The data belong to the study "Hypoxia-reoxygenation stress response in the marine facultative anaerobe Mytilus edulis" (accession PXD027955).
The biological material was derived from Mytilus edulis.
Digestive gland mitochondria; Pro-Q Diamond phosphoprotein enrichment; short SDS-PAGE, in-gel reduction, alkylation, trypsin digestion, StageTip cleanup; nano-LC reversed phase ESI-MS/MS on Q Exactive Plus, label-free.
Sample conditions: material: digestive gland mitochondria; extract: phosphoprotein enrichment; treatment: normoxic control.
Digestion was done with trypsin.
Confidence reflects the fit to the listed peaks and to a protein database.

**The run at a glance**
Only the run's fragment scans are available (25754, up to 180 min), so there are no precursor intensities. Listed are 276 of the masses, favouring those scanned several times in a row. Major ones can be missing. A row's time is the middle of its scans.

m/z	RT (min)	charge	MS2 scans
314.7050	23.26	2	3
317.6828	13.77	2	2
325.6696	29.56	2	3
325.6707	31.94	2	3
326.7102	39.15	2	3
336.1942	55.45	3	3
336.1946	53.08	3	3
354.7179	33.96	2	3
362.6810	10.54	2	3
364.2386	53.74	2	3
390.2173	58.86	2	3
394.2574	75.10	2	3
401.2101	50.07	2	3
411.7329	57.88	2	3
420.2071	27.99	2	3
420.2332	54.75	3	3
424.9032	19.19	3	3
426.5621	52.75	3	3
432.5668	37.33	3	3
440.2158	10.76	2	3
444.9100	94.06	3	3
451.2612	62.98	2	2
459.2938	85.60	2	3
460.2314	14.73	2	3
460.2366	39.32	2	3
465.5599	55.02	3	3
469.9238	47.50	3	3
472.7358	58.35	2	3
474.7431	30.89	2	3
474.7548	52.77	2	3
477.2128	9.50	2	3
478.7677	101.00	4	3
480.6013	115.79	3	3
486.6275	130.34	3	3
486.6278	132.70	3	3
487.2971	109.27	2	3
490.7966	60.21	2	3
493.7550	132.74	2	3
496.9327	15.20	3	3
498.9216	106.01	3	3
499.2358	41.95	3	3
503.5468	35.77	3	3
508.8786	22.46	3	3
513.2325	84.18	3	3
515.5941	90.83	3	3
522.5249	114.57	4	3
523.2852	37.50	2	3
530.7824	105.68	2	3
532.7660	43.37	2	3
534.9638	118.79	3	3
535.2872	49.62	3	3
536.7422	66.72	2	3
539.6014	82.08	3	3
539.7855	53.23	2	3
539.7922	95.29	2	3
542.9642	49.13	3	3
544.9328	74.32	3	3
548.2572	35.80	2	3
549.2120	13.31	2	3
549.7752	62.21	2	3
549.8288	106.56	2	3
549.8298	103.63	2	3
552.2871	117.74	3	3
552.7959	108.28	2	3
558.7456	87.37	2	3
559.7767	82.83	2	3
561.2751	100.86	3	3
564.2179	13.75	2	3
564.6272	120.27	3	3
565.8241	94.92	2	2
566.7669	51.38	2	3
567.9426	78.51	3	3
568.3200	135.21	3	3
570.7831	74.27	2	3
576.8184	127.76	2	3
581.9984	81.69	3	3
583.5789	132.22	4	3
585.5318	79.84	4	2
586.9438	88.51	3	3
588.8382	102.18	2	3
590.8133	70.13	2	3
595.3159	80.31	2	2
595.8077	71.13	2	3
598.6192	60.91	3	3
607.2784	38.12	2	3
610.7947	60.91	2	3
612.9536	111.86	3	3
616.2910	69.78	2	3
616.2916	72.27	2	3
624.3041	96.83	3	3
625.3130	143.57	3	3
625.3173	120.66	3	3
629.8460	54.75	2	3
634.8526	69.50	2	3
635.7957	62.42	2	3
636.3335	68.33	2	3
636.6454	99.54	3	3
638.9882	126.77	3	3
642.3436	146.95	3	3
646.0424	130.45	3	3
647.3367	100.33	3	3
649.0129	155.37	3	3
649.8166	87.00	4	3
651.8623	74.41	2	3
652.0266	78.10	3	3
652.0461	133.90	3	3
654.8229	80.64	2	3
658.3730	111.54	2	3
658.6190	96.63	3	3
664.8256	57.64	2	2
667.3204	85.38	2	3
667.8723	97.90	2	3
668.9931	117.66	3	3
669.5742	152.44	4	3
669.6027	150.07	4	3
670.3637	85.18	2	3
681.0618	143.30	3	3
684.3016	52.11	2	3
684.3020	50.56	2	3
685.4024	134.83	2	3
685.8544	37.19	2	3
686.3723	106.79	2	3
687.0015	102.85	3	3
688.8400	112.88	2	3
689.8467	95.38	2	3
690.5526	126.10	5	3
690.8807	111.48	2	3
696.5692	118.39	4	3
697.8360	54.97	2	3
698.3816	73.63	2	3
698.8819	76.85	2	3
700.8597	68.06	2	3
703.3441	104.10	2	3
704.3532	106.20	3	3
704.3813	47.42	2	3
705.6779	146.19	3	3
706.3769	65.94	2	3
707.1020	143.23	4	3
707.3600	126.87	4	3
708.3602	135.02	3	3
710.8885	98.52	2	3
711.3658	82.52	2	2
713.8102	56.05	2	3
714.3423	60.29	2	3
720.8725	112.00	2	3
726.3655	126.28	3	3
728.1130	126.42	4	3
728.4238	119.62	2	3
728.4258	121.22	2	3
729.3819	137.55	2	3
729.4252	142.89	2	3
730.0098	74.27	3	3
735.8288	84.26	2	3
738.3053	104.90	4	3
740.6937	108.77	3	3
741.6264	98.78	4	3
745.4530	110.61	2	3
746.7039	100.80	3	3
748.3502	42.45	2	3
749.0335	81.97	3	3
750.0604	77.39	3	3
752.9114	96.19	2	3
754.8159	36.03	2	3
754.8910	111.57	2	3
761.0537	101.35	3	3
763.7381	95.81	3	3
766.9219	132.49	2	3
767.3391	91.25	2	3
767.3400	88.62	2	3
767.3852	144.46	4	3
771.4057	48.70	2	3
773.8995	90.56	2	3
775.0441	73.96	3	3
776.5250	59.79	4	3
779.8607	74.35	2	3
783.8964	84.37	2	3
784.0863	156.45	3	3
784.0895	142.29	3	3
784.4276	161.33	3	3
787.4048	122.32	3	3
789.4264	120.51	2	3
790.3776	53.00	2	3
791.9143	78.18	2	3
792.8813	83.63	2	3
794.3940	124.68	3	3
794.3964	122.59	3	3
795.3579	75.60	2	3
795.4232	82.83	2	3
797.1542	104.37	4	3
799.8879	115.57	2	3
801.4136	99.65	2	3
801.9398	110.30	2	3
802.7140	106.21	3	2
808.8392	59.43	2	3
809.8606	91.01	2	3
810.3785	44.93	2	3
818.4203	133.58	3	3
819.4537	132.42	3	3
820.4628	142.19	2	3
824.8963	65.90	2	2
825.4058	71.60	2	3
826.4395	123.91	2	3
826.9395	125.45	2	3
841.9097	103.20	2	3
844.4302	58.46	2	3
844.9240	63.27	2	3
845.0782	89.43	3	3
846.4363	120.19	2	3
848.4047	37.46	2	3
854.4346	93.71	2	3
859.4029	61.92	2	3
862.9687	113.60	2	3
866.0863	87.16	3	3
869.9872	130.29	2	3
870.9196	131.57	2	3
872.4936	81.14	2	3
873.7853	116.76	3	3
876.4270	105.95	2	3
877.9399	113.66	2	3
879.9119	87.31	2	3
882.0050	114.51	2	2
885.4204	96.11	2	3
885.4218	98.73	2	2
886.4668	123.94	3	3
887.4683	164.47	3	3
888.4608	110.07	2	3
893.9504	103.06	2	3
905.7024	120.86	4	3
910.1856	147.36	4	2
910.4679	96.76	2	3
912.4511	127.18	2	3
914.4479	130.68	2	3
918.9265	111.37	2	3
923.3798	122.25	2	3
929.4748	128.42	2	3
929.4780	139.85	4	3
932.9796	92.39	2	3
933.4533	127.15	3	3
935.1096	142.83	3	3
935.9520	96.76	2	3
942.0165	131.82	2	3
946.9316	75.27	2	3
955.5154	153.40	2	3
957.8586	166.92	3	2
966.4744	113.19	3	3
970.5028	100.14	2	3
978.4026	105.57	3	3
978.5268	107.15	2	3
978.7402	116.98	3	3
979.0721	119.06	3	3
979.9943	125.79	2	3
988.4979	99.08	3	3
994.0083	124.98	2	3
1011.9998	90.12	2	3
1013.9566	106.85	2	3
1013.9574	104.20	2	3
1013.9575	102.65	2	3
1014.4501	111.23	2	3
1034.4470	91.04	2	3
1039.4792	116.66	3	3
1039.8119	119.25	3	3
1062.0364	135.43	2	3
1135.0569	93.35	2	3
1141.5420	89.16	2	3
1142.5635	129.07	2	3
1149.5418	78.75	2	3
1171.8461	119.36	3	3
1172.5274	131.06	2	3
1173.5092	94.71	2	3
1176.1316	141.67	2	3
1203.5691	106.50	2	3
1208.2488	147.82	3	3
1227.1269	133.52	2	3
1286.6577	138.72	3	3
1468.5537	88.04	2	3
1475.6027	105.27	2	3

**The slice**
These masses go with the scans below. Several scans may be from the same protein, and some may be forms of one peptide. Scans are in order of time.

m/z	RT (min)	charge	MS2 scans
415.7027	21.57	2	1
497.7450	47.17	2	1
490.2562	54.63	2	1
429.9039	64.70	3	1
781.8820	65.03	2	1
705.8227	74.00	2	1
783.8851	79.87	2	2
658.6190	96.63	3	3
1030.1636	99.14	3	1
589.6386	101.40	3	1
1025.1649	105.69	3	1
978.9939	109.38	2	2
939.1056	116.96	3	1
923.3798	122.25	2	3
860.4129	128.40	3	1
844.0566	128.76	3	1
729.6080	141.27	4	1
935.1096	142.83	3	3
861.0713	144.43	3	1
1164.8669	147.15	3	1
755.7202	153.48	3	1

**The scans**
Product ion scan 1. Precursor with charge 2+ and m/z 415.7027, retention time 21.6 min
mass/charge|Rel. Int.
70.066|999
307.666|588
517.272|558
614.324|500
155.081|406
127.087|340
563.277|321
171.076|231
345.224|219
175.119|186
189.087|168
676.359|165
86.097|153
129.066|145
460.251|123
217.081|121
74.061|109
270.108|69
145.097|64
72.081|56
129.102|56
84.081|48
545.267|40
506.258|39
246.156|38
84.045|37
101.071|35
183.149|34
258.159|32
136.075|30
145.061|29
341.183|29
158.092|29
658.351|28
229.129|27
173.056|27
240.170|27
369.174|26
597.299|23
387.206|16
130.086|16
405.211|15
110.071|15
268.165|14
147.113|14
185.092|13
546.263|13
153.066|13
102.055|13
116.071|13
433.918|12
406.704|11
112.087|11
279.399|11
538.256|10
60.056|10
Hits:
  TDPGDVAR 0.99
From: phosphoenolpyruvate carboxykinase (GTP) (MEDL_62346, A0A8S3VAP4)
Explained peaks:
imm P: 70.066
y_6++: 307.666
y_5: 517.272
y_6: 614.324
internal PG: 155.081
internal PG-CO: 127.087
y_3: 345.224
y_1: 175.119
a_2: 189.087
y_4: 460.251
b_2: 217.081
a_1: 74.061
internal DPG: 270.108
imm V: 72.081
y_2: 246.156
internal GD-CO: 145.061
y_1-NH3: 158.092
y_2-NH3: 229.129
internal GD: 173.056
internal PGDV: 369.174
y_6-NH3: 597.299
imm R-NH3: 112.087

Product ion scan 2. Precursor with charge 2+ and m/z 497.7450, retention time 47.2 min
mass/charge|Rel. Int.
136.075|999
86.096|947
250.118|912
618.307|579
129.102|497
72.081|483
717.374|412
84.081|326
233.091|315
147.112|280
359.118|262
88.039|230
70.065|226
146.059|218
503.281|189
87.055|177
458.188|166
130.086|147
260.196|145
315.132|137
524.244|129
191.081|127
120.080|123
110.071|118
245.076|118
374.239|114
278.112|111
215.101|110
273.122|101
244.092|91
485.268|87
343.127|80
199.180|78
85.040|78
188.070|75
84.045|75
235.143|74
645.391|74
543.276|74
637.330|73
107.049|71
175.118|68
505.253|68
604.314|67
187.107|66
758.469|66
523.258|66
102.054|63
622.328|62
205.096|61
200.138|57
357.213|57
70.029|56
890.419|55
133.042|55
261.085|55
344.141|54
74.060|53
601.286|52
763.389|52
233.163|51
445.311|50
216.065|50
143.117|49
Hits:
  NYVDENIK 0.99
From: phosphoenolpyruvate carboxykinase (GTP) (MEDL_62346, A0A8S3VAP4)
Explained peaks:
imm Y: 136.075
imm L/I: 86.096
a_2: 250.118
y_5: 618.307
y_1-H2O: 129.102
imm V: 72.081
y_6: 717.374
imm K-NH3: 84.081
y_1: 147.112
internal DEN: 359.118
imm D: 88.039
y_4: 503.281
a_1: 87.055
internal VDEN: 458.188
y_1-NH3: 130.086
y_2: 260.196
internal DE: 245.076
y_3: 374.239
b_2: 278.112
internal VD: 215.101
internal EN: 244.092
y_4-H2O: 485.268
imm E-H2O: 84.045
internal VD-CO: 187.107
imm E: 102.054
y_3-NH3: 357.213
b_2-NH3: 261.085
internal VDE: 344.141
y_5-NH3: 601.286
Likely co-fragmented peptide: VHNATVILAEGLKK (3+, m/z 498.30): y_4 445.311, b_5 523.258, b_6 622.328, y_6 645.391, y_7 758.469

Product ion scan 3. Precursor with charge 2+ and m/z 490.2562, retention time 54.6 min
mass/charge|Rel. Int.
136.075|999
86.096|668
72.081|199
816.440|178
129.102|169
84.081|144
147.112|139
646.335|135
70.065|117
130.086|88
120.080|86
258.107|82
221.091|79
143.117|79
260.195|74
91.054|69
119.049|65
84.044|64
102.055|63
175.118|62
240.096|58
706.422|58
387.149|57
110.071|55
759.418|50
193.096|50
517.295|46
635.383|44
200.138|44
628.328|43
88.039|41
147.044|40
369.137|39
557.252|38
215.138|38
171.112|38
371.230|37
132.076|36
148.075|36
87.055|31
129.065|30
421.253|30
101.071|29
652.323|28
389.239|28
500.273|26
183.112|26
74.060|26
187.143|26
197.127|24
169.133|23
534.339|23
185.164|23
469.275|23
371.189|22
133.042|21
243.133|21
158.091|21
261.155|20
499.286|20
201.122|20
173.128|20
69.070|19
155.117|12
Hits:
  YGIEQEIK 0.99
From: Uncharacterized protein (MEDL_54188, A0A8S3U866)
Explained peaks:
imm Y: 136.075
imm L/I: 86.096
y_7: 816.440
y_1-H2O: 129.102
imm K-NH3: 84.081
y_1: 147.112
y_5: 646.335
y_1-NH3: 130.086
internal EQ: 258.107
b_2: 221.091
internal GI-CO: 143.117
y_2: 260.195
imm E-H2O: 84.044
imm E: 102.055
internal EQ-H2O: 240.096
internal EQE: 387.149
y_6: 759.418
a_2: 193.096
y_4: 517.295
y_5-H2O: 628.328
internal EQE-H2O: 369.137
internal IE-CO: 215.138
internal GI: 171.112
y_3-H2O: 371.230
imm Q: 101.071
y_3: 389.239
y_4-NH3: 500.273
internal IEQ: 371.189
internal IE: 243.133
y_4-H2O: 499.286

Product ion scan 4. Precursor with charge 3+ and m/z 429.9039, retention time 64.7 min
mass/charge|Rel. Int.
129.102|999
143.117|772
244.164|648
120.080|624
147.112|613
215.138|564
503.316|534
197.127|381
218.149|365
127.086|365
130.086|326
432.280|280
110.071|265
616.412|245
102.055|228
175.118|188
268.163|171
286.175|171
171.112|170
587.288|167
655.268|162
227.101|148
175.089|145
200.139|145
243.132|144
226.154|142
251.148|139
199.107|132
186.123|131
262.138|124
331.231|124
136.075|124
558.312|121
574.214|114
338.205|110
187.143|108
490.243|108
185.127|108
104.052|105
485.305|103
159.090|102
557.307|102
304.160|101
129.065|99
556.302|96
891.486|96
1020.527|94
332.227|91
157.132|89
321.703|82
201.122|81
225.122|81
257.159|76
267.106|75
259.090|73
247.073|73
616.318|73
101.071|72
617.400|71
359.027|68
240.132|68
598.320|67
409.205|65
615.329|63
Hits:
  AVPEMTDIVGKK 0.90
From: Electron transfer flavoprotein subunit alpha (MEDL_4567, A0A8S3Q4T4)
Explained peaks:
y_1-H2O: 129.102
a_2: 143.117
y_1: 147.112
y_1-NH3: 130.086
imm E: 102.055
b_3: 268.163
b_2: 171.112
imm M: 104.052
y_8: 891.486
y_9: 1020.527
y_3: 332.227

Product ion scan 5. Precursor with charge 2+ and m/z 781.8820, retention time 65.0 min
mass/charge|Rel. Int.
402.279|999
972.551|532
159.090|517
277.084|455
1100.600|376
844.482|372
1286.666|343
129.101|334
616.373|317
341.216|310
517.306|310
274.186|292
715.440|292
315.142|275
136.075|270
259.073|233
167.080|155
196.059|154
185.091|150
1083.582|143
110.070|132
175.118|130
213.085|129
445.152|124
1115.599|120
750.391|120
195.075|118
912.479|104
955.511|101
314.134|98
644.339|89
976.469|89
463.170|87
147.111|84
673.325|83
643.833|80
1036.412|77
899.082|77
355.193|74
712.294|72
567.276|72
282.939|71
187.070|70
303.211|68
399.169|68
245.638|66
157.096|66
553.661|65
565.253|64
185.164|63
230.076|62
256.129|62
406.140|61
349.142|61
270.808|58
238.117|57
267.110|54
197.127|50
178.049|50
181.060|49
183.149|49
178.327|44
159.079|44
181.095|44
Hits:
  EM(+15.99)WQQEVVDVRK 0.99
From: phosphoenolpyruvate carboxykinase (GTP) (MEDL_62346, A0A8S3VAP4)
Explained peaks:
y_3: 402.279
y_8: 972.551
imm W: 159.090
b_2: 277.084
y_9: 1100.600
y_7: 844.482
y_10: 1286.666
y_1-H2O: 129.101
y_5: 616.373
y_4: 517.306
y_6: 715.440
internal WQ: 315.142
b_2-H2O: 259.073
y_9-NH3: 1083.582
b_2-CH4SO: 213.085
b_3-H2O: 445.152
y_8-NH3: 955.511
y_10++ M+1: 644.339
y_1: 147.111
y_10++: 643.833
y_2: 303.211

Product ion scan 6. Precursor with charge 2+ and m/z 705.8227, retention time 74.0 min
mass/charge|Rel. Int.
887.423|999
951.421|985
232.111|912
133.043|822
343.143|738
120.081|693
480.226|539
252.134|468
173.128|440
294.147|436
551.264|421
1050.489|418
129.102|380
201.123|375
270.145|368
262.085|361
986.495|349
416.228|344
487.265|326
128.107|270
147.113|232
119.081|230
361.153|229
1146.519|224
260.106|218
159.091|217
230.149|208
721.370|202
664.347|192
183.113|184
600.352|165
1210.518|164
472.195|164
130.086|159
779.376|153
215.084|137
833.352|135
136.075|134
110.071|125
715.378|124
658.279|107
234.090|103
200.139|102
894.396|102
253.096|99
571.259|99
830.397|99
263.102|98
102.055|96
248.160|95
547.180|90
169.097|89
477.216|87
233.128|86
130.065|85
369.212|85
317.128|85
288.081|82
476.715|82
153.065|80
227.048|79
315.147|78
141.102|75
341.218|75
Hits:
  VTC(+57.02)VGDDIAWM(+15.99)K 0.99
From: phosphoenolpyruvate carboxykinase (GTP) (MEDL_62346, A0A8S3VAP4)
Explained peaks:
y_8-CH4SO: 887.423
y_8: 951.421
imm C(cam): 133.043
b_3-H2O: 343.143
y_3: 480.226
a_2: 173.128
y_2: 294.147
y_4: 551.264
y_9: 1050.489
y_1-H2O: 129.102
b_2: 201.123
y_9-CH4SO: 986.495
y_3-CH4SO: 416.228
y_4-CH4SO: 487.265
y_1: 147.113
b_3: 361.153
y_10-CH4SO: 1146.519
imm W: 159.091
y_2-CH4SO: 230.149
y_5: 664.347
b_2-H2O: 183.113
y_5-CH4SO: 600.352
y_10: 1210.518
y_1-NH3: 130.086
y_6: 779.376
y_6-CH4SO: 715.378
y_7: 894.396
y_7-CH4SO: 830.397
internal C(+57.02)VG: 317.128
internal GDD: 288.081

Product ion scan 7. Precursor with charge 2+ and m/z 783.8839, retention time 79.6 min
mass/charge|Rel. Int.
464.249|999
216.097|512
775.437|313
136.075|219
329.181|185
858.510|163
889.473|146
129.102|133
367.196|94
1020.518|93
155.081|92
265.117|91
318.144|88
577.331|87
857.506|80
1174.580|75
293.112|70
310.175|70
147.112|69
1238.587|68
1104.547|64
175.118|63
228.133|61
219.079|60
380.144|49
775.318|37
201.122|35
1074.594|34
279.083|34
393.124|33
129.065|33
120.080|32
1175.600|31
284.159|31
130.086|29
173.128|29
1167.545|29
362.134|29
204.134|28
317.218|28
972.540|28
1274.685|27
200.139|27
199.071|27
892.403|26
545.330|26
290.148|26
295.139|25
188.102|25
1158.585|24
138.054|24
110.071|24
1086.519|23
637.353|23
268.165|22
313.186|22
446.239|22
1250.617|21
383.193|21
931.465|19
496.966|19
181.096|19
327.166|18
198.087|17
Hits:
  TNLAM(+15.99)MNPTLPGYK 0.95
From: phosphoenolpyruvate carboxykinase (GTP) (MEDL_62346, A0A8S3VAP4)
Explained peaks:
y_4: 464.249
b_2: 216.097
y_7: 775.437
imm Y: 136.075
b_3: 329.181
y_8: 889.473
y_1-H2O: 129.102
y_3: 367.196
y_9: 1020.518
internal PG: 155.081
internal PGY: 318.144
y_5: 577.331
y_2: 310.175
y_1: 147.112
y_11: 1238.587
internal NL: 228.133
internal AM(+15.99): 219.079
internal M(+15.99)M: 279.083
internal M(+15.99)MN: 393.124
y_1-NH3: 130.086
y_10: 1167.545
internal NL-CO: 200.139
b_2-NH3: 199.071
a_2: 188.102
internal LPG: 268.165
y_4-H2O: 446.239
b_4-NH3: 383.193
b_2-H2O: 198.087
Likely co-fragmented peptide: YESLTDPSKLDLGK (2+, m/z 783.41): y_2 204.134, b_2 293.112, y_3 317.218, b_3 380.144, y_5 545.330, y_8 857.506, y_9 972.540

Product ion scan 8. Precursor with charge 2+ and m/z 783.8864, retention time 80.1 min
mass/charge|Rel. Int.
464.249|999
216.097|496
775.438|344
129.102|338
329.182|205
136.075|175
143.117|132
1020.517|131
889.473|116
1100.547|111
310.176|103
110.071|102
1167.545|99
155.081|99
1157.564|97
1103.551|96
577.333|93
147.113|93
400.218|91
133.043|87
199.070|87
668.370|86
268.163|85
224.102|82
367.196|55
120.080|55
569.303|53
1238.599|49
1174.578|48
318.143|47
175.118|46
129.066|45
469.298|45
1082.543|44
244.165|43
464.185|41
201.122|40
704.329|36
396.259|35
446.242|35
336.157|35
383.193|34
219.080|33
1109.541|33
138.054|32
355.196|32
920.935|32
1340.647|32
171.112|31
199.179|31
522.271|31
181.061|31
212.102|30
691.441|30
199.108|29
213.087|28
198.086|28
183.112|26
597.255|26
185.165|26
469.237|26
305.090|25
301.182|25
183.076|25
The same precursor as scan 7. The peaks in common include that scan's y_3, y_4, y_5, y_7, y_8, y_9, y_10 and y_11.
Hits:
  TNLAM(+15.99)MNPTLPGYK 0.98
From: phosphoenolpyruvate carboxykinase (GTP) (MEDL_62346, A0A8S3VAP4)
Explained peaks:
y_4: 464.249
b_2: 216.097
y_7: 775.438
y_1-H2O: 129.102
b_3: 329.182
imm Y: 136.075
y_9: 1020.517
y_8: 889.473
y_2: 310.176
y_10: 1167.545
internal PG: 155.081
y_10-CH4SO: 1103.551
y_5: 577.333
y_1: 147.113
b_4: 400.218
b_2-NH3: 199.070
internal LPG: 268.163
y_3: 367.196
y_11: 1238.599
internal PGY: 318.143
y_4-H2O: 446.242
b_4-NH3: 383.193
internal AM(+15.99): 219.080
internal PT-CO: 171.112
internal NP: 212.102
internal PT: 199.108
b_2-H2O: 198.086
a_3: 301.182

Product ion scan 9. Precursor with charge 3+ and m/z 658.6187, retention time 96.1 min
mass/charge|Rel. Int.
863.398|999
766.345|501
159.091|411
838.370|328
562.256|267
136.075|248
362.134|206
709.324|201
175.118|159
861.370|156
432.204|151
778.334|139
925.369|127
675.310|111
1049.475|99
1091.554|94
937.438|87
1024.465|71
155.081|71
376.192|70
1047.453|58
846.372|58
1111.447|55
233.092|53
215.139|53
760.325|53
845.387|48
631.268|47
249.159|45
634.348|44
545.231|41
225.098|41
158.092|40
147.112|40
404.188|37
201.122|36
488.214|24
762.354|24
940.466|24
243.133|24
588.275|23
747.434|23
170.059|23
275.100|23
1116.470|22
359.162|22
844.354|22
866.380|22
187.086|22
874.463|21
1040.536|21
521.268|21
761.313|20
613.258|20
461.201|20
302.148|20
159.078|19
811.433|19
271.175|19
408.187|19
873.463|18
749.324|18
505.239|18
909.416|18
Hits:
  KDDQGSFM(+15.99)WPGFGENSR 0.99
From: phosphoenolpyruvate carboxykinase (GTP) (MEDL_62346, A0A8S3VAP4)
Explained peaks:
y_8: 863.398
y_7: 766.345
imm W: 159.091
y_5: 562.256
y_6: 709.324
y_1: 175.118
b_8-CH4SO: 861.370
y_8++: 432.204
b_7: 778.334
b_8: 925.369
y_9: 1049.475
internal PG: 155.081
y_3: 376.192
b_9-CH4SO: 1047.453
y_8-NH3: 846.372
b_9: 1111.447
b_7-H2O: 760.325
y_8-H2O: 845.387
b_6: 631.268
y_5-NH3: 545.231
y_1-NH3: 158.092
internal PGFGE: 488.214
b_7-NH3: 761.313
b_6-H2O: 613.258
internal PGF: 302.148
y_7-NH3: 749.324
y_4: 505.239

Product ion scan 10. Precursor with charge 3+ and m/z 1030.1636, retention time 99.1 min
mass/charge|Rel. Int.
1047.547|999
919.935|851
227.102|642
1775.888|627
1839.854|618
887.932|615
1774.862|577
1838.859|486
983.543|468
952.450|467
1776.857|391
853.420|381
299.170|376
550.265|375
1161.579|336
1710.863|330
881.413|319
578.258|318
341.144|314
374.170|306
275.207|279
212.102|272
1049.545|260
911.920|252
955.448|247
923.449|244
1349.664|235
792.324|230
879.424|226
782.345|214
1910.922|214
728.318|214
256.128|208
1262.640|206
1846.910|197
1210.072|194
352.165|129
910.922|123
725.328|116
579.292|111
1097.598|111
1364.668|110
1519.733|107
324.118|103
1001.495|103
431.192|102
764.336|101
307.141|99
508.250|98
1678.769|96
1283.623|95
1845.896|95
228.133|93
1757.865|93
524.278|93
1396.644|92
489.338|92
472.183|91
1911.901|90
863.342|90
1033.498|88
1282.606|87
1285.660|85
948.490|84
Hits:
  AINPEFGFFGVAPGTSM(+15.99)STNPNAM(+15.99)ETIKK 0.90
From: phosphoenolpyruvate carboxykinase (GTP) (MEDL_62346, A0A8S3VAP4)
Explained peaks:
y_9: 1047.547
y_17++: 919.935
y_17 M+1: 1839.854
y_17-CH4SO++: 887.932
y_17-CH4SO: 1774.862
y_17: 1838.859
y_9-CH4SO: 983.543
b_3: 299.170
y_10: 1161.579
internal PEFGF: 578.258
internal NPE: 341.144
internal PEF: 374.170
y_2: 275.207
y_18++: 955.448
y_18-CH4SO++: 923.449
y_12: 1349.664
internal PGT: 256.128
y_11: 1262.640
y_18-CH4SO M+1: 1846.910
internal FGF: 352.165
y_17-H2O++: 910.922
internal PEFGFF: 725.328
y_10-CH4SO: 1097.598
y_14-CH4SO: 1519.733
y_20-CH4SO++: 1001.495
internal PEFG: 431.192
y_18-CH4SO: 1845.896
internal GVA: 228.133
y_9++: 524.278
y_4: 489.338
y_20++: 1033.498
y_24++: 1282.606

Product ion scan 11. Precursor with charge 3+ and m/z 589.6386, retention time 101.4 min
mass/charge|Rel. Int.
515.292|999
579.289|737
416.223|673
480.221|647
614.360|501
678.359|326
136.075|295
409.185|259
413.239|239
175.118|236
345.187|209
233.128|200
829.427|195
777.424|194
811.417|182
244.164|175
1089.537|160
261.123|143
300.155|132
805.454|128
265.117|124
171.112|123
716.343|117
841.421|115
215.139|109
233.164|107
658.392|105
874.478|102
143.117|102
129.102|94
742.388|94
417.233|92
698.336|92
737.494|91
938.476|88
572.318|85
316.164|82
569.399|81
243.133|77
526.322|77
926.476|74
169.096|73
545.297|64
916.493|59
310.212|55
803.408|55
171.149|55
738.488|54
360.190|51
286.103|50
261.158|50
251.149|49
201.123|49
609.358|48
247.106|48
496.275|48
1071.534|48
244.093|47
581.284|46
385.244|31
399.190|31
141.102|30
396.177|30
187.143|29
Hits:
  IGIEITDSPYVVASM(+15.99)R 0.98
From: phosphoenolpyruvate carboxykinase (GTP) (MEDL_62346, A0A8S3VAP4)
Explained peaks:
y_5-CH4SO: 515.292
y_5: 579.289
y_4-CH4SO: 416.223
y_4: 480.221
y_6-CH4SO: 614.360
y_6: 678.359
imm Y: 136.075
y_3: 409.185
b_4: 413.239
y_1: 175.118
y_3-CH4SO: 345.187
internal PY-CO: 233.128
b_8: 829.427
y_7-CH4SO: 777.424
b_8-H2O: 811.417
b_10: 1089.537
internal PY: 261.123
internal GIE: 300.155
b_2: 171.112
y_7: 841.421
internal IT: 215.139
y_8-CH4SO: 874.478
a_2: 143.117
b_7: 742.388
y_8: 938.476
internal IE: 243.133
b_5: 526.322
b_9: 926.476
internal PYV: 360.190
b_6-H2O: 609.358
b_10-H2O: 1071.534
a_4: 385.244
internal IT-CO: 187.143

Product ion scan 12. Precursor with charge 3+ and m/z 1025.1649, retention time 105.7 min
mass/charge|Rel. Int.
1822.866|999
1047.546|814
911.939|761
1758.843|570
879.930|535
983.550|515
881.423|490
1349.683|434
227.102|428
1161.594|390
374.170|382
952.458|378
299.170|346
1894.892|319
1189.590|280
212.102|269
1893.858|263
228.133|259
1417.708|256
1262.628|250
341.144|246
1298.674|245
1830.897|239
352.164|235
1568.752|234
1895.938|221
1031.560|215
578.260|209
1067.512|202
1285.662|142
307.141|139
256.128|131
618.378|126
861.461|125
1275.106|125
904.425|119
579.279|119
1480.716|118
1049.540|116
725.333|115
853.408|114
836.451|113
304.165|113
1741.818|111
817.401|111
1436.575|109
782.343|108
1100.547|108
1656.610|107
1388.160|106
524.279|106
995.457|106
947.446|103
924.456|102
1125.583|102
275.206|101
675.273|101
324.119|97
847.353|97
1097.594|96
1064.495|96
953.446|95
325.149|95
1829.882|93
Hits:
  AINPEFGFFGVAPGTSMSTNPNAM(+15.99)ETIKK via the M+1 peak 0.90
From: phosphoenolpyruvate carboxykinase (GTP) (MEDL_62346, A0A8S3VAP4)
Explained peaks:
y_17: 1822.866
y_9: 1047.546
y_17++: 911.939
y_17-CH4SO++: 879.930
y_9-CH4SO: 983.550
y_12: 1349.683
y_10: 1161.594
internal PEF: 374.170
b_3: 299.170
b_19-NH3: 1894.892
b_19-H2O: 1893.858
internal GVA: 228.133
y_11: 1262.628
internal NPE: 341.144
internal FGF: 352.164
internal PEFGF: 578.260
y_12-CH4SO: 1285.662
internal PGT: 256.128
y_5: 618.378
y_13: 1480.716
y_7: 836.451
internal FGV: 304.165
y_9++: 524.279
y_18++: 947.446
y_2: 275.206
y_10-CH4SO: 1097.594

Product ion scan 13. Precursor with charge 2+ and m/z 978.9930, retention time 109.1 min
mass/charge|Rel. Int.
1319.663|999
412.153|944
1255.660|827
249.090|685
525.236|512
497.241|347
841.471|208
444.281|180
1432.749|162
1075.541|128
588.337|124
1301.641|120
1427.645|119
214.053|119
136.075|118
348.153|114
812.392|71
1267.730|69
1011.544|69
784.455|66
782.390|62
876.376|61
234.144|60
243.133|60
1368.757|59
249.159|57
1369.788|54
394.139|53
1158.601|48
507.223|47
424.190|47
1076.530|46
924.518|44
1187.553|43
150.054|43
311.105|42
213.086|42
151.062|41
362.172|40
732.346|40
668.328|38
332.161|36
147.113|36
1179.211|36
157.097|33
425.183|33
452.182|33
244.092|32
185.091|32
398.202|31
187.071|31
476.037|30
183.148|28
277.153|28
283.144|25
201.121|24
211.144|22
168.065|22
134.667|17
Hits:
  TM(+15.99)YIIPFSM(+15.99)GPVGSPLSK 0.99
From: phosphoenolpyruvate carboxykinase (GTP) (MEDL_62346, A0A8S3VAP4)
Explained peaks:
y_13: 1319.663
b_3: 412.153
y_13-CH4SO: 1255.660
b_2: 249.090
b_4: 525.236
a_4: 497.241
y_9: 841.471
y_4: 444.281
y_14: 1432.749
y_11: 1075.541
y_6: 588.337
y_13-H2O: 1301.641
imm Y: 136.075
b_3-CH4SO: 348.153
y_11-CH4SO: 1011.544
y_8: 784.455
y_2: 234.144
y_14-CH4SO: 1368.757
internal YI-CO: 249.159
b_3-H2O: 394.139
b_4-H2O: 507.223
internal M(+15.99)YI: 424.190
y_10-CH4SO: 924.518
internal M(+15.99)Y: 311.105
internal PFS: 332.161
y_1: 147.113
internal VG: 157.097
b_2-CH4SO: 185.091
internal IP-CO: 183.148
internal YI: 277.153
internal LS: 201.121
internal IP: 211.144

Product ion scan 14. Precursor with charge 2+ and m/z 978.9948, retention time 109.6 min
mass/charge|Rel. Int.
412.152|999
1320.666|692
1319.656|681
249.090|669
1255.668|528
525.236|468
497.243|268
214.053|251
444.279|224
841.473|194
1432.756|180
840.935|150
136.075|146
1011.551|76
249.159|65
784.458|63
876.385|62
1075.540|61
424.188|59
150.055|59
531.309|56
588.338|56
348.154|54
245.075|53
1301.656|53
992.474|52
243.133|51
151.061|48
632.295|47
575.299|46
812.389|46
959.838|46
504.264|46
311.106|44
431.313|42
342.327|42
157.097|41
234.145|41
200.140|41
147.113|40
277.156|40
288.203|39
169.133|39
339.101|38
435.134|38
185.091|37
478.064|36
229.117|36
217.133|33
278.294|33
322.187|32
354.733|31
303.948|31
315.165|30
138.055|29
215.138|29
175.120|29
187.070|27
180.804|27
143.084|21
The same precursor as scan 13. Recurring here: that scan's y_2, y_4, y_6, y_8, y_9, y_11, y_13 and y_14.
Hits:
  TM(+15.99)YIIPFSM(+15.99)GPVGSPLSK 0.99
From: phosphoenolpyruvate carboxykinase (GTP) (MEDL_62346, A0A8S3VAP4)
Explained peaks:
b_3: 412.152
y_13 M+1: 1320.666
y_13: 1319.656
b_2: 249.090
y_13-CH4SO: 1255.668
b_4: 525.236
a_4: 497.243
y_4: 444.279
y_9: 841.473
y_14: 1432.756
imm Y: 136.075
y_8: 784.458
y_11: 1075.540
internal M(+15.99)YI: 424.188
y_5: 531.309
y_6: 588.338
b_3-CH4SO: 348.154
y_13-H2O: 1301.656
internal M(+15.99)Y: 311.106
internal VG: 157.097
y_2: 234.145
y_1: 147.113
b_2-CH4SO: 185.091

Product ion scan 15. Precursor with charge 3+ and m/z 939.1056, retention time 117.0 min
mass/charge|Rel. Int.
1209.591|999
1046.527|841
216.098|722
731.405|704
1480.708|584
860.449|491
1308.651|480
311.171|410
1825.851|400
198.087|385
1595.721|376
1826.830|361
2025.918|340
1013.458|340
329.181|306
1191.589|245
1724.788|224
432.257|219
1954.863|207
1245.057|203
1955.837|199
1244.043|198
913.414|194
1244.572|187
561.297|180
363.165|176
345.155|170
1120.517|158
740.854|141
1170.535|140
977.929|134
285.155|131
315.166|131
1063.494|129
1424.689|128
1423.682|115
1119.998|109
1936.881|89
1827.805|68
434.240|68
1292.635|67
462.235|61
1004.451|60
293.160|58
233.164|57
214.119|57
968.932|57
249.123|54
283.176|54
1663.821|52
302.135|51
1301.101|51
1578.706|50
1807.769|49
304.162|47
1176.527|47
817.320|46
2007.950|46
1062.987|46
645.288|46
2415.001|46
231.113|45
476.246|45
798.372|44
Hits:
  NTIFTNVAETEDGDVYWEGLEKER 0.99
From: phosphoenolpyruvate carboxykinase (GTP) (MEDL_62346, A0A8S3VAP4)
Explained peaks:
y_9: 1209.591
y_8: 1046.527
b_2: 216.098
y_6: 731.405
y_12: 1480.708
y_7: 860.449
y_10: 1308.651
b_3-H2O: 311.171
y_15: 1825.851
b_2-H2O: 198.087
y_13: 1595.721
y_17: 2025.918
y_17++: 1013.458
b_3: 329.181
y_9-H2O: 1191.589
y_14: 1724.788
y_3: 432.257
y_16: 1954.863
b_17: 1955.837
y_15++: 913.414
y_4: 561.297
internal FTN: 363.165
internal FTN-H2O: 345.155
y_12++: 740.854
y_20++: 1170.535
y_16++: 977.929
internal NVA: 285.155
internal TNV: 315.166
y_11 M+1: 1424.689
y_11: 1423.682
y_19++: 1119.998
y_16-H2O: 1936.881
internal FTNV: 462.235
y_17-H2O++: 1004.451
internal NV: 214.119
y_16-H2O++: 968.932
internal FT: 249.123
internal AET: 302.135
y_13-NH3: 1578.706
y_2: 304.162
y_18++: 1062.987
internal FT-H2O: 231.113
b_4: 476.246
y_13++: 798.372

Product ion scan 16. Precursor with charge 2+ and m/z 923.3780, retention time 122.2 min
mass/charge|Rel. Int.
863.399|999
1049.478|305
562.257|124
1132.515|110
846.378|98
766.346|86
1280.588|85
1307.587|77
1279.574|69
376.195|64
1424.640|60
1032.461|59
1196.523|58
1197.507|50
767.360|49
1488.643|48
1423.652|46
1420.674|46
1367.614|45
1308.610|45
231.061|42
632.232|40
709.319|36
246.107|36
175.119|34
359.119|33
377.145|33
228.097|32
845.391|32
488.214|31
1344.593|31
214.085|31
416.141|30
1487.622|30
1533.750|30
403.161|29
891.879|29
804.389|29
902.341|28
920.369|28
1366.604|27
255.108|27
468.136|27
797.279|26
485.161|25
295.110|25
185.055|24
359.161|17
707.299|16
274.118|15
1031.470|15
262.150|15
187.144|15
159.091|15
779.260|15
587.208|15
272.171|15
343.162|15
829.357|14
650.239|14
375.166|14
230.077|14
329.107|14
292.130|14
Compared with scan 9, this peptide measures about 128.09 Da lighter. Shared peaks include that scan's y_1, y_3, y_5, y_6, y_7, y_8 and y_9. Moved by the same mass: scan 9's b_7 to 650.239 (b_6 here), b_8 to 797.279 (b_7 here).
Hits:
  DDQGSFM(+15.99)WPGFGENSR 0.99
From: phosphoenolpyruvate carboxykinase (GTP) (MEDL_62346, A0A8S3VAP4)
Explained peaks:
y_8: 863.399
y_9: 1049.478
y_5: 562.257
y_10-CH4SO: 1132.515
y_8-NH3: 846.378
y_7: 766.346
y_3: 376.195
y_9-NH3: 1032.461
y_10: 1196.523
b_2: 231.061
b_6-H2O: 632.232
y_6: 709.319
y_1: 175.119
b_3: 359.119
y_8-H2O: 845.391
y_4-NH3: 488.214
b_4: 416.141
y_13: 1487.622
b_7: 797.279
b_5-H2O: 485.161
internal FM(+15.99): 295.110
y_12-NH3++: 707.299
internal GSF-H2O: 274.118
y_9-H2O: 1031.470
y_2: 262.150
imm W: 159.091
b_7-H2O: 779.260
b_6: 650.239
internal GSF: 292.130

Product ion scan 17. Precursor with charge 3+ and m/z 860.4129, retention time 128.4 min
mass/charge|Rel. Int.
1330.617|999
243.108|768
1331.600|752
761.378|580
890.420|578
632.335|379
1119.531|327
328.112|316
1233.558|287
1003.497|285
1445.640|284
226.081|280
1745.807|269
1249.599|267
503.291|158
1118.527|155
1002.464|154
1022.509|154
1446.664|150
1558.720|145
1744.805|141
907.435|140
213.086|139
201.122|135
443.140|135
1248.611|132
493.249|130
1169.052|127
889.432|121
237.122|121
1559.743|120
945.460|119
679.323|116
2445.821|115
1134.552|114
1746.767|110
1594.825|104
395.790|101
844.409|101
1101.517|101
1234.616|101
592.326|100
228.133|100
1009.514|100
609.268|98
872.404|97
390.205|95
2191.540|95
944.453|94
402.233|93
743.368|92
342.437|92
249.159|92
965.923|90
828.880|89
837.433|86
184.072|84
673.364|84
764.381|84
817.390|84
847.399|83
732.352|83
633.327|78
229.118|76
Hits:
  NGAVGQ(+0.98)LGHWIDPDDLEEELNTR 0.65
  NGAVGQLGHWIDPDDLEEELNTR via the M+1 peak 0.25
The extra dalton could be deamidation or an isotope peak.
From: phosphoenolpyruvate carboxykinase (GTP) (MEDL_62346, A0A8S3VAP4)
Explained peaks under the best match:
y_11: 1330.617
b_3: 243.108
y_6: 761.378
y_7: 890.420
y_5: 632.335
y_19++: 1119.531
internal DPD: 328.112
y_10: 1233.558
y_8: 1003.497
y_12: 1445.640
b_3-NH3: 226.081
y_14 M+1: 1745.807
b_12: 1249.599
y_4: 503.291
y_9: 1118.527
y_13: 1558.720
y_14: 1744.805
internal DP: 213.086
internal ID-CO: 201.122
internal DPDD: 443.140
y_8-H2O++: 493.249
y_20++: 1169.052
b_11: 1134.552
y_9-NH3: 1101.517
internal LN: 228.133
y_7-H2O: 872.404
y_3: 390.205
y_6-H2O: 743.368
b_18-NH3++: 965.923
b_9-H2O: 817.390
internal ID: 229.118

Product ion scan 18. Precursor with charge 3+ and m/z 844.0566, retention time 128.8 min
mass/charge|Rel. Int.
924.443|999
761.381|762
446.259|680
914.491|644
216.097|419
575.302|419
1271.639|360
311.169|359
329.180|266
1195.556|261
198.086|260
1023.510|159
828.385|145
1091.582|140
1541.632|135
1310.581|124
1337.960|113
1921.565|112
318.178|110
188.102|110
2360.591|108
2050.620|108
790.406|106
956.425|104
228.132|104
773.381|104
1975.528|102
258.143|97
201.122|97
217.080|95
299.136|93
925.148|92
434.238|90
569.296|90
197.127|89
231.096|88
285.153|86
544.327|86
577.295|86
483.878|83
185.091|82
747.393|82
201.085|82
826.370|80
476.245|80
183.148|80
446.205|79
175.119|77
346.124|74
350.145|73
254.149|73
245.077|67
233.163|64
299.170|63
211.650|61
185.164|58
Relative to scan 15, the neutral mass is about 285.15 Da lighter. The peaks in common include scan 15's b_2, b_3 and b_4. Moved by the same mass: that scan's y_6 to 446.259 (y_4 here), y_7 to 575.302 (y_5 here), y_8 to 761.381 (y_6 here), y_9 to 924.443 (y_7 here), y_10 to 1023.510 (y_8 here).
Hits:
  NTIFTNVAETEDGDVYWEGLEK 0.99
From: phosphoenolpyruvate carboxykinase (GTP) (MEDL_62346, A0A8S3VAP4)
Explained peaks:
y_7: 924.443
y_6: 761.381
y_4: 446.259
b_2: 216.097
y_5: 575.302
b_3-H2O: 311.169
b_3: 329.180
y_10: 1195.556
b_2-H2O: 198.086
y_8: 1023.510
y_11: 1310.581
a_2: 188.102
b_7: 790.406
b_7-NH3: 773.381
y_2-H2O: 258.143
internal ED-CO: 217.080
internal ET: 231.096
internal NVA: 285.153
b_5: 577.295
internal AE: 201.085
b_4: 476.245
internal TED: 346.124
internal YW: 350.145
internal ED: 245.077

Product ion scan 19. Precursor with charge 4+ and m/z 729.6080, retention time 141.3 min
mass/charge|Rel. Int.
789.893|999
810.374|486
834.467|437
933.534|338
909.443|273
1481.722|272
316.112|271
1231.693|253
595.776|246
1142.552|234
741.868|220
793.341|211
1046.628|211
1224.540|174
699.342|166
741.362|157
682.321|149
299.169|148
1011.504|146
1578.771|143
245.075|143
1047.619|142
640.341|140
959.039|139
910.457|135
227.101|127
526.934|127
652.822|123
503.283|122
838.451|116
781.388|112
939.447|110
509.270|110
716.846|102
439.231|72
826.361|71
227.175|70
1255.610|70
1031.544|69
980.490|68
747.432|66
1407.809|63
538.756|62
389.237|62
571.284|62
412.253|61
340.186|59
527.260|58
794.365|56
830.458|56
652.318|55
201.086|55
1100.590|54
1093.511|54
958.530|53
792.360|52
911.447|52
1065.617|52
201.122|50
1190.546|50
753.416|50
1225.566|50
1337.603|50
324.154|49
Hits:
  KYFDQQVAEDLPPEIMEELHNLEK 0.99
From: phosphoenolpyruvate carboxykinase (GTP) (MEDL_62346, A0A8S3VAP4)
Explained peaks:
y_13++: 789.893
b_6: 810.374
b_7: 909.443
y_12: 1481.722
internal AED: 316.112
y_9: 1142.552
y_12++ M+1: 741.868
b_6-NH3: 793.341
b_10: 1224.540
y_12++: 741.362
b_5: 682.321
internal QVA: 299.169
y_8: 1011.504
y_13: 1578.771
internal ED: 245.075
y_5: 640.341
internal PE: 227.101
y_13+++: 526.934
y_4: 503.283
y_13-NH3++: 781.388
b_3: 439.231
b_8: 980.490
y_3: 389.237
internal PEI: 340.186
internal AE: 201.086
b_6-H2O: 792.360
y_6: 753.416
internal PPE: 324.154

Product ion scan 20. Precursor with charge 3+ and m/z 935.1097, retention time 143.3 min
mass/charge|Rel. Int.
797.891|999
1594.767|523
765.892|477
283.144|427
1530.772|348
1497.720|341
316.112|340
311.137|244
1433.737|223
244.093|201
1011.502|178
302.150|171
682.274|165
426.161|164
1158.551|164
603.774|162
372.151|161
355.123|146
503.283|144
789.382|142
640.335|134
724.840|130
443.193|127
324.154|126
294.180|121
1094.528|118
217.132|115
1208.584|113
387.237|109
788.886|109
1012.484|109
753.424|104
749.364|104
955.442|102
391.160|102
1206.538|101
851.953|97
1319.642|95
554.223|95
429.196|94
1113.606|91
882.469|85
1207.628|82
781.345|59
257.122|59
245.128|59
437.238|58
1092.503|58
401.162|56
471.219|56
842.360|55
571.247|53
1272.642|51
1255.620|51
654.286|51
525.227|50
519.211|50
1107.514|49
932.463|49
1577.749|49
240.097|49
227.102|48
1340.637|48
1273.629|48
Compared with scan 19, the neutral mass is about 112.10 Da lighter. Shared peaks include scan 19's y_4, y_5, y_6 and y_8.
Hits:
  YFDQQVAEDLPPEIM(+15.99)EELHNLEK 0.99
From: phosphoenolpyruvate carboxykinase (GTP) (MEDL_62346, A0A8S3VAP4)
Explained peaks:
y_13++: 797.891
y_13: 1594.767
y_13-CH4SO++: 765.892
a_2: 283.144
y_13-CH4SO: 1530.772
y_12: 1497.720
internal AED: 316.112
b_2: 311.137
internal DQ: 244.093
y_8: 1011.502
b_5: 682.274
b_3: 426.161
y_9: 1158.551
internal DQQ: 372.151
y_4: 503.283
y_13-NH3++: 789.382
y_5: 640.335
internal PPE: 324.154
y_13-H2O++: 788.886
y_6: 753.424
y_12++: 749.364
internal FDQ: 391.160
b_4: 554.223
internal AEDL: 429.196
y_7: 882.469
y_10-CH4SO: 1207.628
b_6: 781.345
internal QQ: 257.122
internal LPPE: 437.238
internal DQQV: 471.219
a_5: 654.286
internal EIM(+15.99)E: 519.211
y_13-NH3: 1577.749
internal PE: 227.102

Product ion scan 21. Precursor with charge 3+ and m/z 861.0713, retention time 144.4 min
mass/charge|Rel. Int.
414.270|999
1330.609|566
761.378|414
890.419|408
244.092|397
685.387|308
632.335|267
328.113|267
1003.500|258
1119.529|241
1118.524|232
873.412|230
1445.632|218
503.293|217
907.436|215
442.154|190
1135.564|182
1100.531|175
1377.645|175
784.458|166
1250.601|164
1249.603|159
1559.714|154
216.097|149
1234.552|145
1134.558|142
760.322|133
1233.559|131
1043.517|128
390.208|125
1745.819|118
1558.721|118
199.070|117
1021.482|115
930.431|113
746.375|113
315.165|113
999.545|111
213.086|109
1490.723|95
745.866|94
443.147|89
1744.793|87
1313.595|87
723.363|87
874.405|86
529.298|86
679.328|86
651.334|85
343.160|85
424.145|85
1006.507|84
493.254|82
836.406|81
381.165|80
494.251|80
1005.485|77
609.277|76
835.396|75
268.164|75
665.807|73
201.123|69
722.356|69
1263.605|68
Hits:
  N(+0.98)GAVGQLGHWIDPDDLEEELNTR via the M+2 peak 0.90
From: phosphoenolpyruvate carboxykinase (GTP) (MEDL_62346, A0A8S3VAP4)
Explained peaks:
y_11: 1330.609
y_6: 761.378
y_7: 890.419
b_3: 244.092
y_5: 632.335
internal DPD: 328.113
y_8: 1003.500
y_9 M+1: 1119.529
y_9: 1118.524
y_12: 1445.632
y_4: 503.293
b_11 M+1: 1135.564
b_12 M+1: 1250.601
b_12: 1249.603
y_13 M+1: 1559.714
a_3: 216.097
y_10 M+1: 1234.552
b_11: 1134.558
y_10: 1233.559
y_3: 390.208
y_13: 1558.721
b_10: 1021.482
a_4: 315.165
internal DP: 213.086
y_14: 1744.793
b_4: 343.160
y_8-H2O++: 493.254
b_9 M+1: 836.406
internal GHW: 381.165
internal LGHW: 494.251
b_9: 835.396
y_11++: 665.807

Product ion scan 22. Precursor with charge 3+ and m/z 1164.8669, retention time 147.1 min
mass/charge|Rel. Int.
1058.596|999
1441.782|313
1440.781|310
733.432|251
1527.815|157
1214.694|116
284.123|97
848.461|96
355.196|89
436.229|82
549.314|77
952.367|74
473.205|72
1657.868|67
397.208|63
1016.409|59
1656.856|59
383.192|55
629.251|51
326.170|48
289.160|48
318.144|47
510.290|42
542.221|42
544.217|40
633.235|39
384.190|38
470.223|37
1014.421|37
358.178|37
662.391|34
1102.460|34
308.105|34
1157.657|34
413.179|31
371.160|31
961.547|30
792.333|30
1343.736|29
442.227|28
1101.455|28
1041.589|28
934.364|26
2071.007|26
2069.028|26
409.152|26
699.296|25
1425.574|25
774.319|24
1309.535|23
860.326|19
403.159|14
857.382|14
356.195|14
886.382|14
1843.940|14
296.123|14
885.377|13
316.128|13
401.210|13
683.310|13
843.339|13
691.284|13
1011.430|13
Hits:
  FC(+57.02)TPASQC(+57.02)PIM(+15.99)DPEWESPEGVPIDAIIFGGR 0.99
From: phosphoenolpyruvate carboxykinase (GTP) (MEDL_62346, A0A8S3VAP4)
Explained peaks:
y_10: 1058.596
y_14 M+1: 1441.782
y_14: 1440.781
y_7: 733.432
y_15: 1527.815
y_12: 1214.694
internal PEG: 284.123
y_8: 848.461
y_4: 436.229
y_5: 549.314
b_8: 952.367
internal PIM(+15.99)D: 473.205
y_16 M+1: 1657.868
internal PIDA: 397.208
y_16: 1656.856
internal PEGV: 383.192
internal PEWES: 629.251
internal PID: 326.170
y_3: 289.160
internal PIDAI: 510.290
internal PEWE: 542.221
internal PASQC(+57.02): 544.217
internal PASQ: 384.190
internal PIM(+15.99): 358.178
y_6: 662.391
b_2: 308.105
y_11: 1157.657
internal PEW: 413.179
y_9: 961.547
b_7: 792.333
y_13: 1343.736
b_8-H2O: 934.364
y_19: 2069.028
b_3: 409.152
internal PIM(+15.99)DPE: 699.296
b_7-H2O: 774.319
b_11: 1309.535
internal WES: 403.159
internal EW: 316.128

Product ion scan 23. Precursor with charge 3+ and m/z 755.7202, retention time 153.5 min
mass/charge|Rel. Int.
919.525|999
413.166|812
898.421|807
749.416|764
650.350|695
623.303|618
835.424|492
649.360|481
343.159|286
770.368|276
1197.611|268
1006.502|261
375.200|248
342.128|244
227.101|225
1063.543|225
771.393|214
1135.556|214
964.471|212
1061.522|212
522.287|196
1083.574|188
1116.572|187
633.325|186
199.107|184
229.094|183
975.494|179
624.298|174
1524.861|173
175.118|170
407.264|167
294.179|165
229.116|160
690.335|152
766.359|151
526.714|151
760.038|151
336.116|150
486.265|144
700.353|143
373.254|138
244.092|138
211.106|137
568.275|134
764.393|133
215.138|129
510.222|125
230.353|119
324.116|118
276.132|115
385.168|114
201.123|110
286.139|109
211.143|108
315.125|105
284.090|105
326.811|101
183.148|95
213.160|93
Hits:
  DPEAPIFQVADYGLVQDLFK 0.99
From: Electron transfer flavoprotein subunit alpha (MEDL_4567, A0A8S3Q4T4)
Explained peaks:
y_8: 919.525
b_4: 413.166
b_8: 898.421
y_6: 749.416
y_5: 650.350
b_6: 623.303
internal VQD: 343.159
b_7: 770.368
y_10: 1197.611
internal FQV: 375.200
b_3: 342.128
internal PE: 227.101
y_4: 522.287
y_5-NH3: 633.325
internal PE-CO: 199.107
y_3: 407.264
y_2: 294.179
internal DL: 229.116
internal DYG: 336.116
internal QD: 244.092
b_5: 510.222
b_3-H2O: 324.116
internal FQ: 276.132
a_4: 385.168
internal DL-CO: 201.123
internal VAD: 286.139
internal PI: 211.143
internal PI-CO: 183.148
internal LV: 213.160

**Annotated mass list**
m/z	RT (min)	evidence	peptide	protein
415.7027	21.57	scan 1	TDPGDVAR	phosphoenolpyruvate carboxykinase (GTP) (A0A8S3VAP4)
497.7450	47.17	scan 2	NYVDENIK	phosphoenolpyruvate carboxykinase (GTP) (A0A8S3VAP4)
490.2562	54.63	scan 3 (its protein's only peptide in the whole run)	YGIEQEIK	Uncharacterized protein (A0A8S3U866) (rests on one peptide)
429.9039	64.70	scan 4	AVPEMTDIVGKK	Electron transfer flavoprotein subunit alpha (A0A8S3Q4T4)
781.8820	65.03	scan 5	EM(+15.99)WQQEVVDVRK	phosphoenolpyruvate carboxykinase (GTP) (A0A8S3VAP4)
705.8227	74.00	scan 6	VTC(+57.02)VGDDIAWM(+15.99)K	phosphoenolpyruvate carboxykinase (GTP) (A0A8S3VAP4)
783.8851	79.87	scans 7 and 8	TNLAM(+15.99)MNPTLPGYK	phosphoenolpyruvate carboxykinase (GTP) (A0A8S3VAP4)
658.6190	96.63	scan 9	KDDQGSFM(+15.99)WPGFGENSR	phosphoenolpyruvate carboxykinase (GTP) (A0A8S3VAP4)
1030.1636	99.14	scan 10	AINPEFGFFGVAPGTSM(+15.99)STNPNAM(+15.99)ETIKK	phosphoenolpyruvate carboxykinase (GTP) (A0A8S3VAP4)
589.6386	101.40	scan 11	IGIEITDSPYVVASM(+15.99)R	phosphoenolpyruvate carboxykinase (GTP) (A0A8S3VAP4)
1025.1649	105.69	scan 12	AINPEFGFFGVAPGTSMSTNPNAM(+15.99)ETIKK via the M+1 peak	phosphoenolpyruvate carboxykinase (GTP) (A0A8S3VAP4)
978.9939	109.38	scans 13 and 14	TM(+15.99)YIIPFSM(+15.99)GPVGSPLSK	phosphoenolpyruvate carboxykinase (GTP) (A0A8S3VAP4)
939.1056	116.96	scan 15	NTIFTNVAETEDGDVYWEGLEKER	phosphoenolpyruvate carboxykinase (GTP) (A0A8S3VAP4)
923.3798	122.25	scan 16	DDQGSFM(+15.99)WPGFGENSR	phosphoenolpyruvate carboxykinase (GTP) (A0A8S3VAP4)
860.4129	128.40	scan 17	NGAVGQ(+0.98)LGHWIDPDDLEEELNTR (uncertain)	phosphoenolpyruvate carboxykinase (GTP) (A0A8S3VAP4)
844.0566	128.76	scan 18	NTIFTNVAETEDGDVYWEGLEK	phosphoenolpyruvate carboxykinase (GTP) (A0A8S3VAP4)
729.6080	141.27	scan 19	KYFDQQVAEDLPPEIMEELHNLEK	phosphoenolpyruvate carboxykinase (GTP) (A0A8S3VAP4)
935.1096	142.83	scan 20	YFDQQVAEDLPPEIM(+15.99)EELHNLEK	phosphoenolpyruvate carboxykinase (GTP) (A0A8S3VAP4)
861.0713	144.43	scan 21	N(+0.98)GAVGQLGHWIDPDDLEEELNTR via the M+2 peak	phosphoenolpyruvate carboxykinase (GTP) (A0A8S3VAP4)
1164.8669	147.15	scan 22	FC(+57.02)TPASQC(+57.02)PIM(+15.99)DPEWESPEGVPIDAIIFGGR	phosphoenolpyruvate carboxykinase (GTP) (A0A8S3VAP4)
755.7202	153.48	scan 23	DPEAPIFQVADYGLVQDLFK	Electron transfer flavoprotein subunit alpha (A0A8S3Q4T4)

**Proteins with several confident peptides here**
- Scans 1, 2, 5, 6, 7, 8, 9, 10, 11, 12, 13, 14, 15, 16, 17, 18, 19, 20, 21 and 22: 16 peptides of phosphoenolpyruvate carboxykinase (GTP) (MEDL_62346, A0A8S3VAP4). These scans cover residues 62-69, 113-120, 141-163, 172-205, 325-350, 359-411, 441-471, 554-570 and 619-653 of its 659 residues.
- Scans 4 and 23: 2 peptides of Electron transfer flavoprotein subunit alpha (MEDL_4567, A0A8S3Q4T4). These scans cover residues 288-319 of its 319 residues.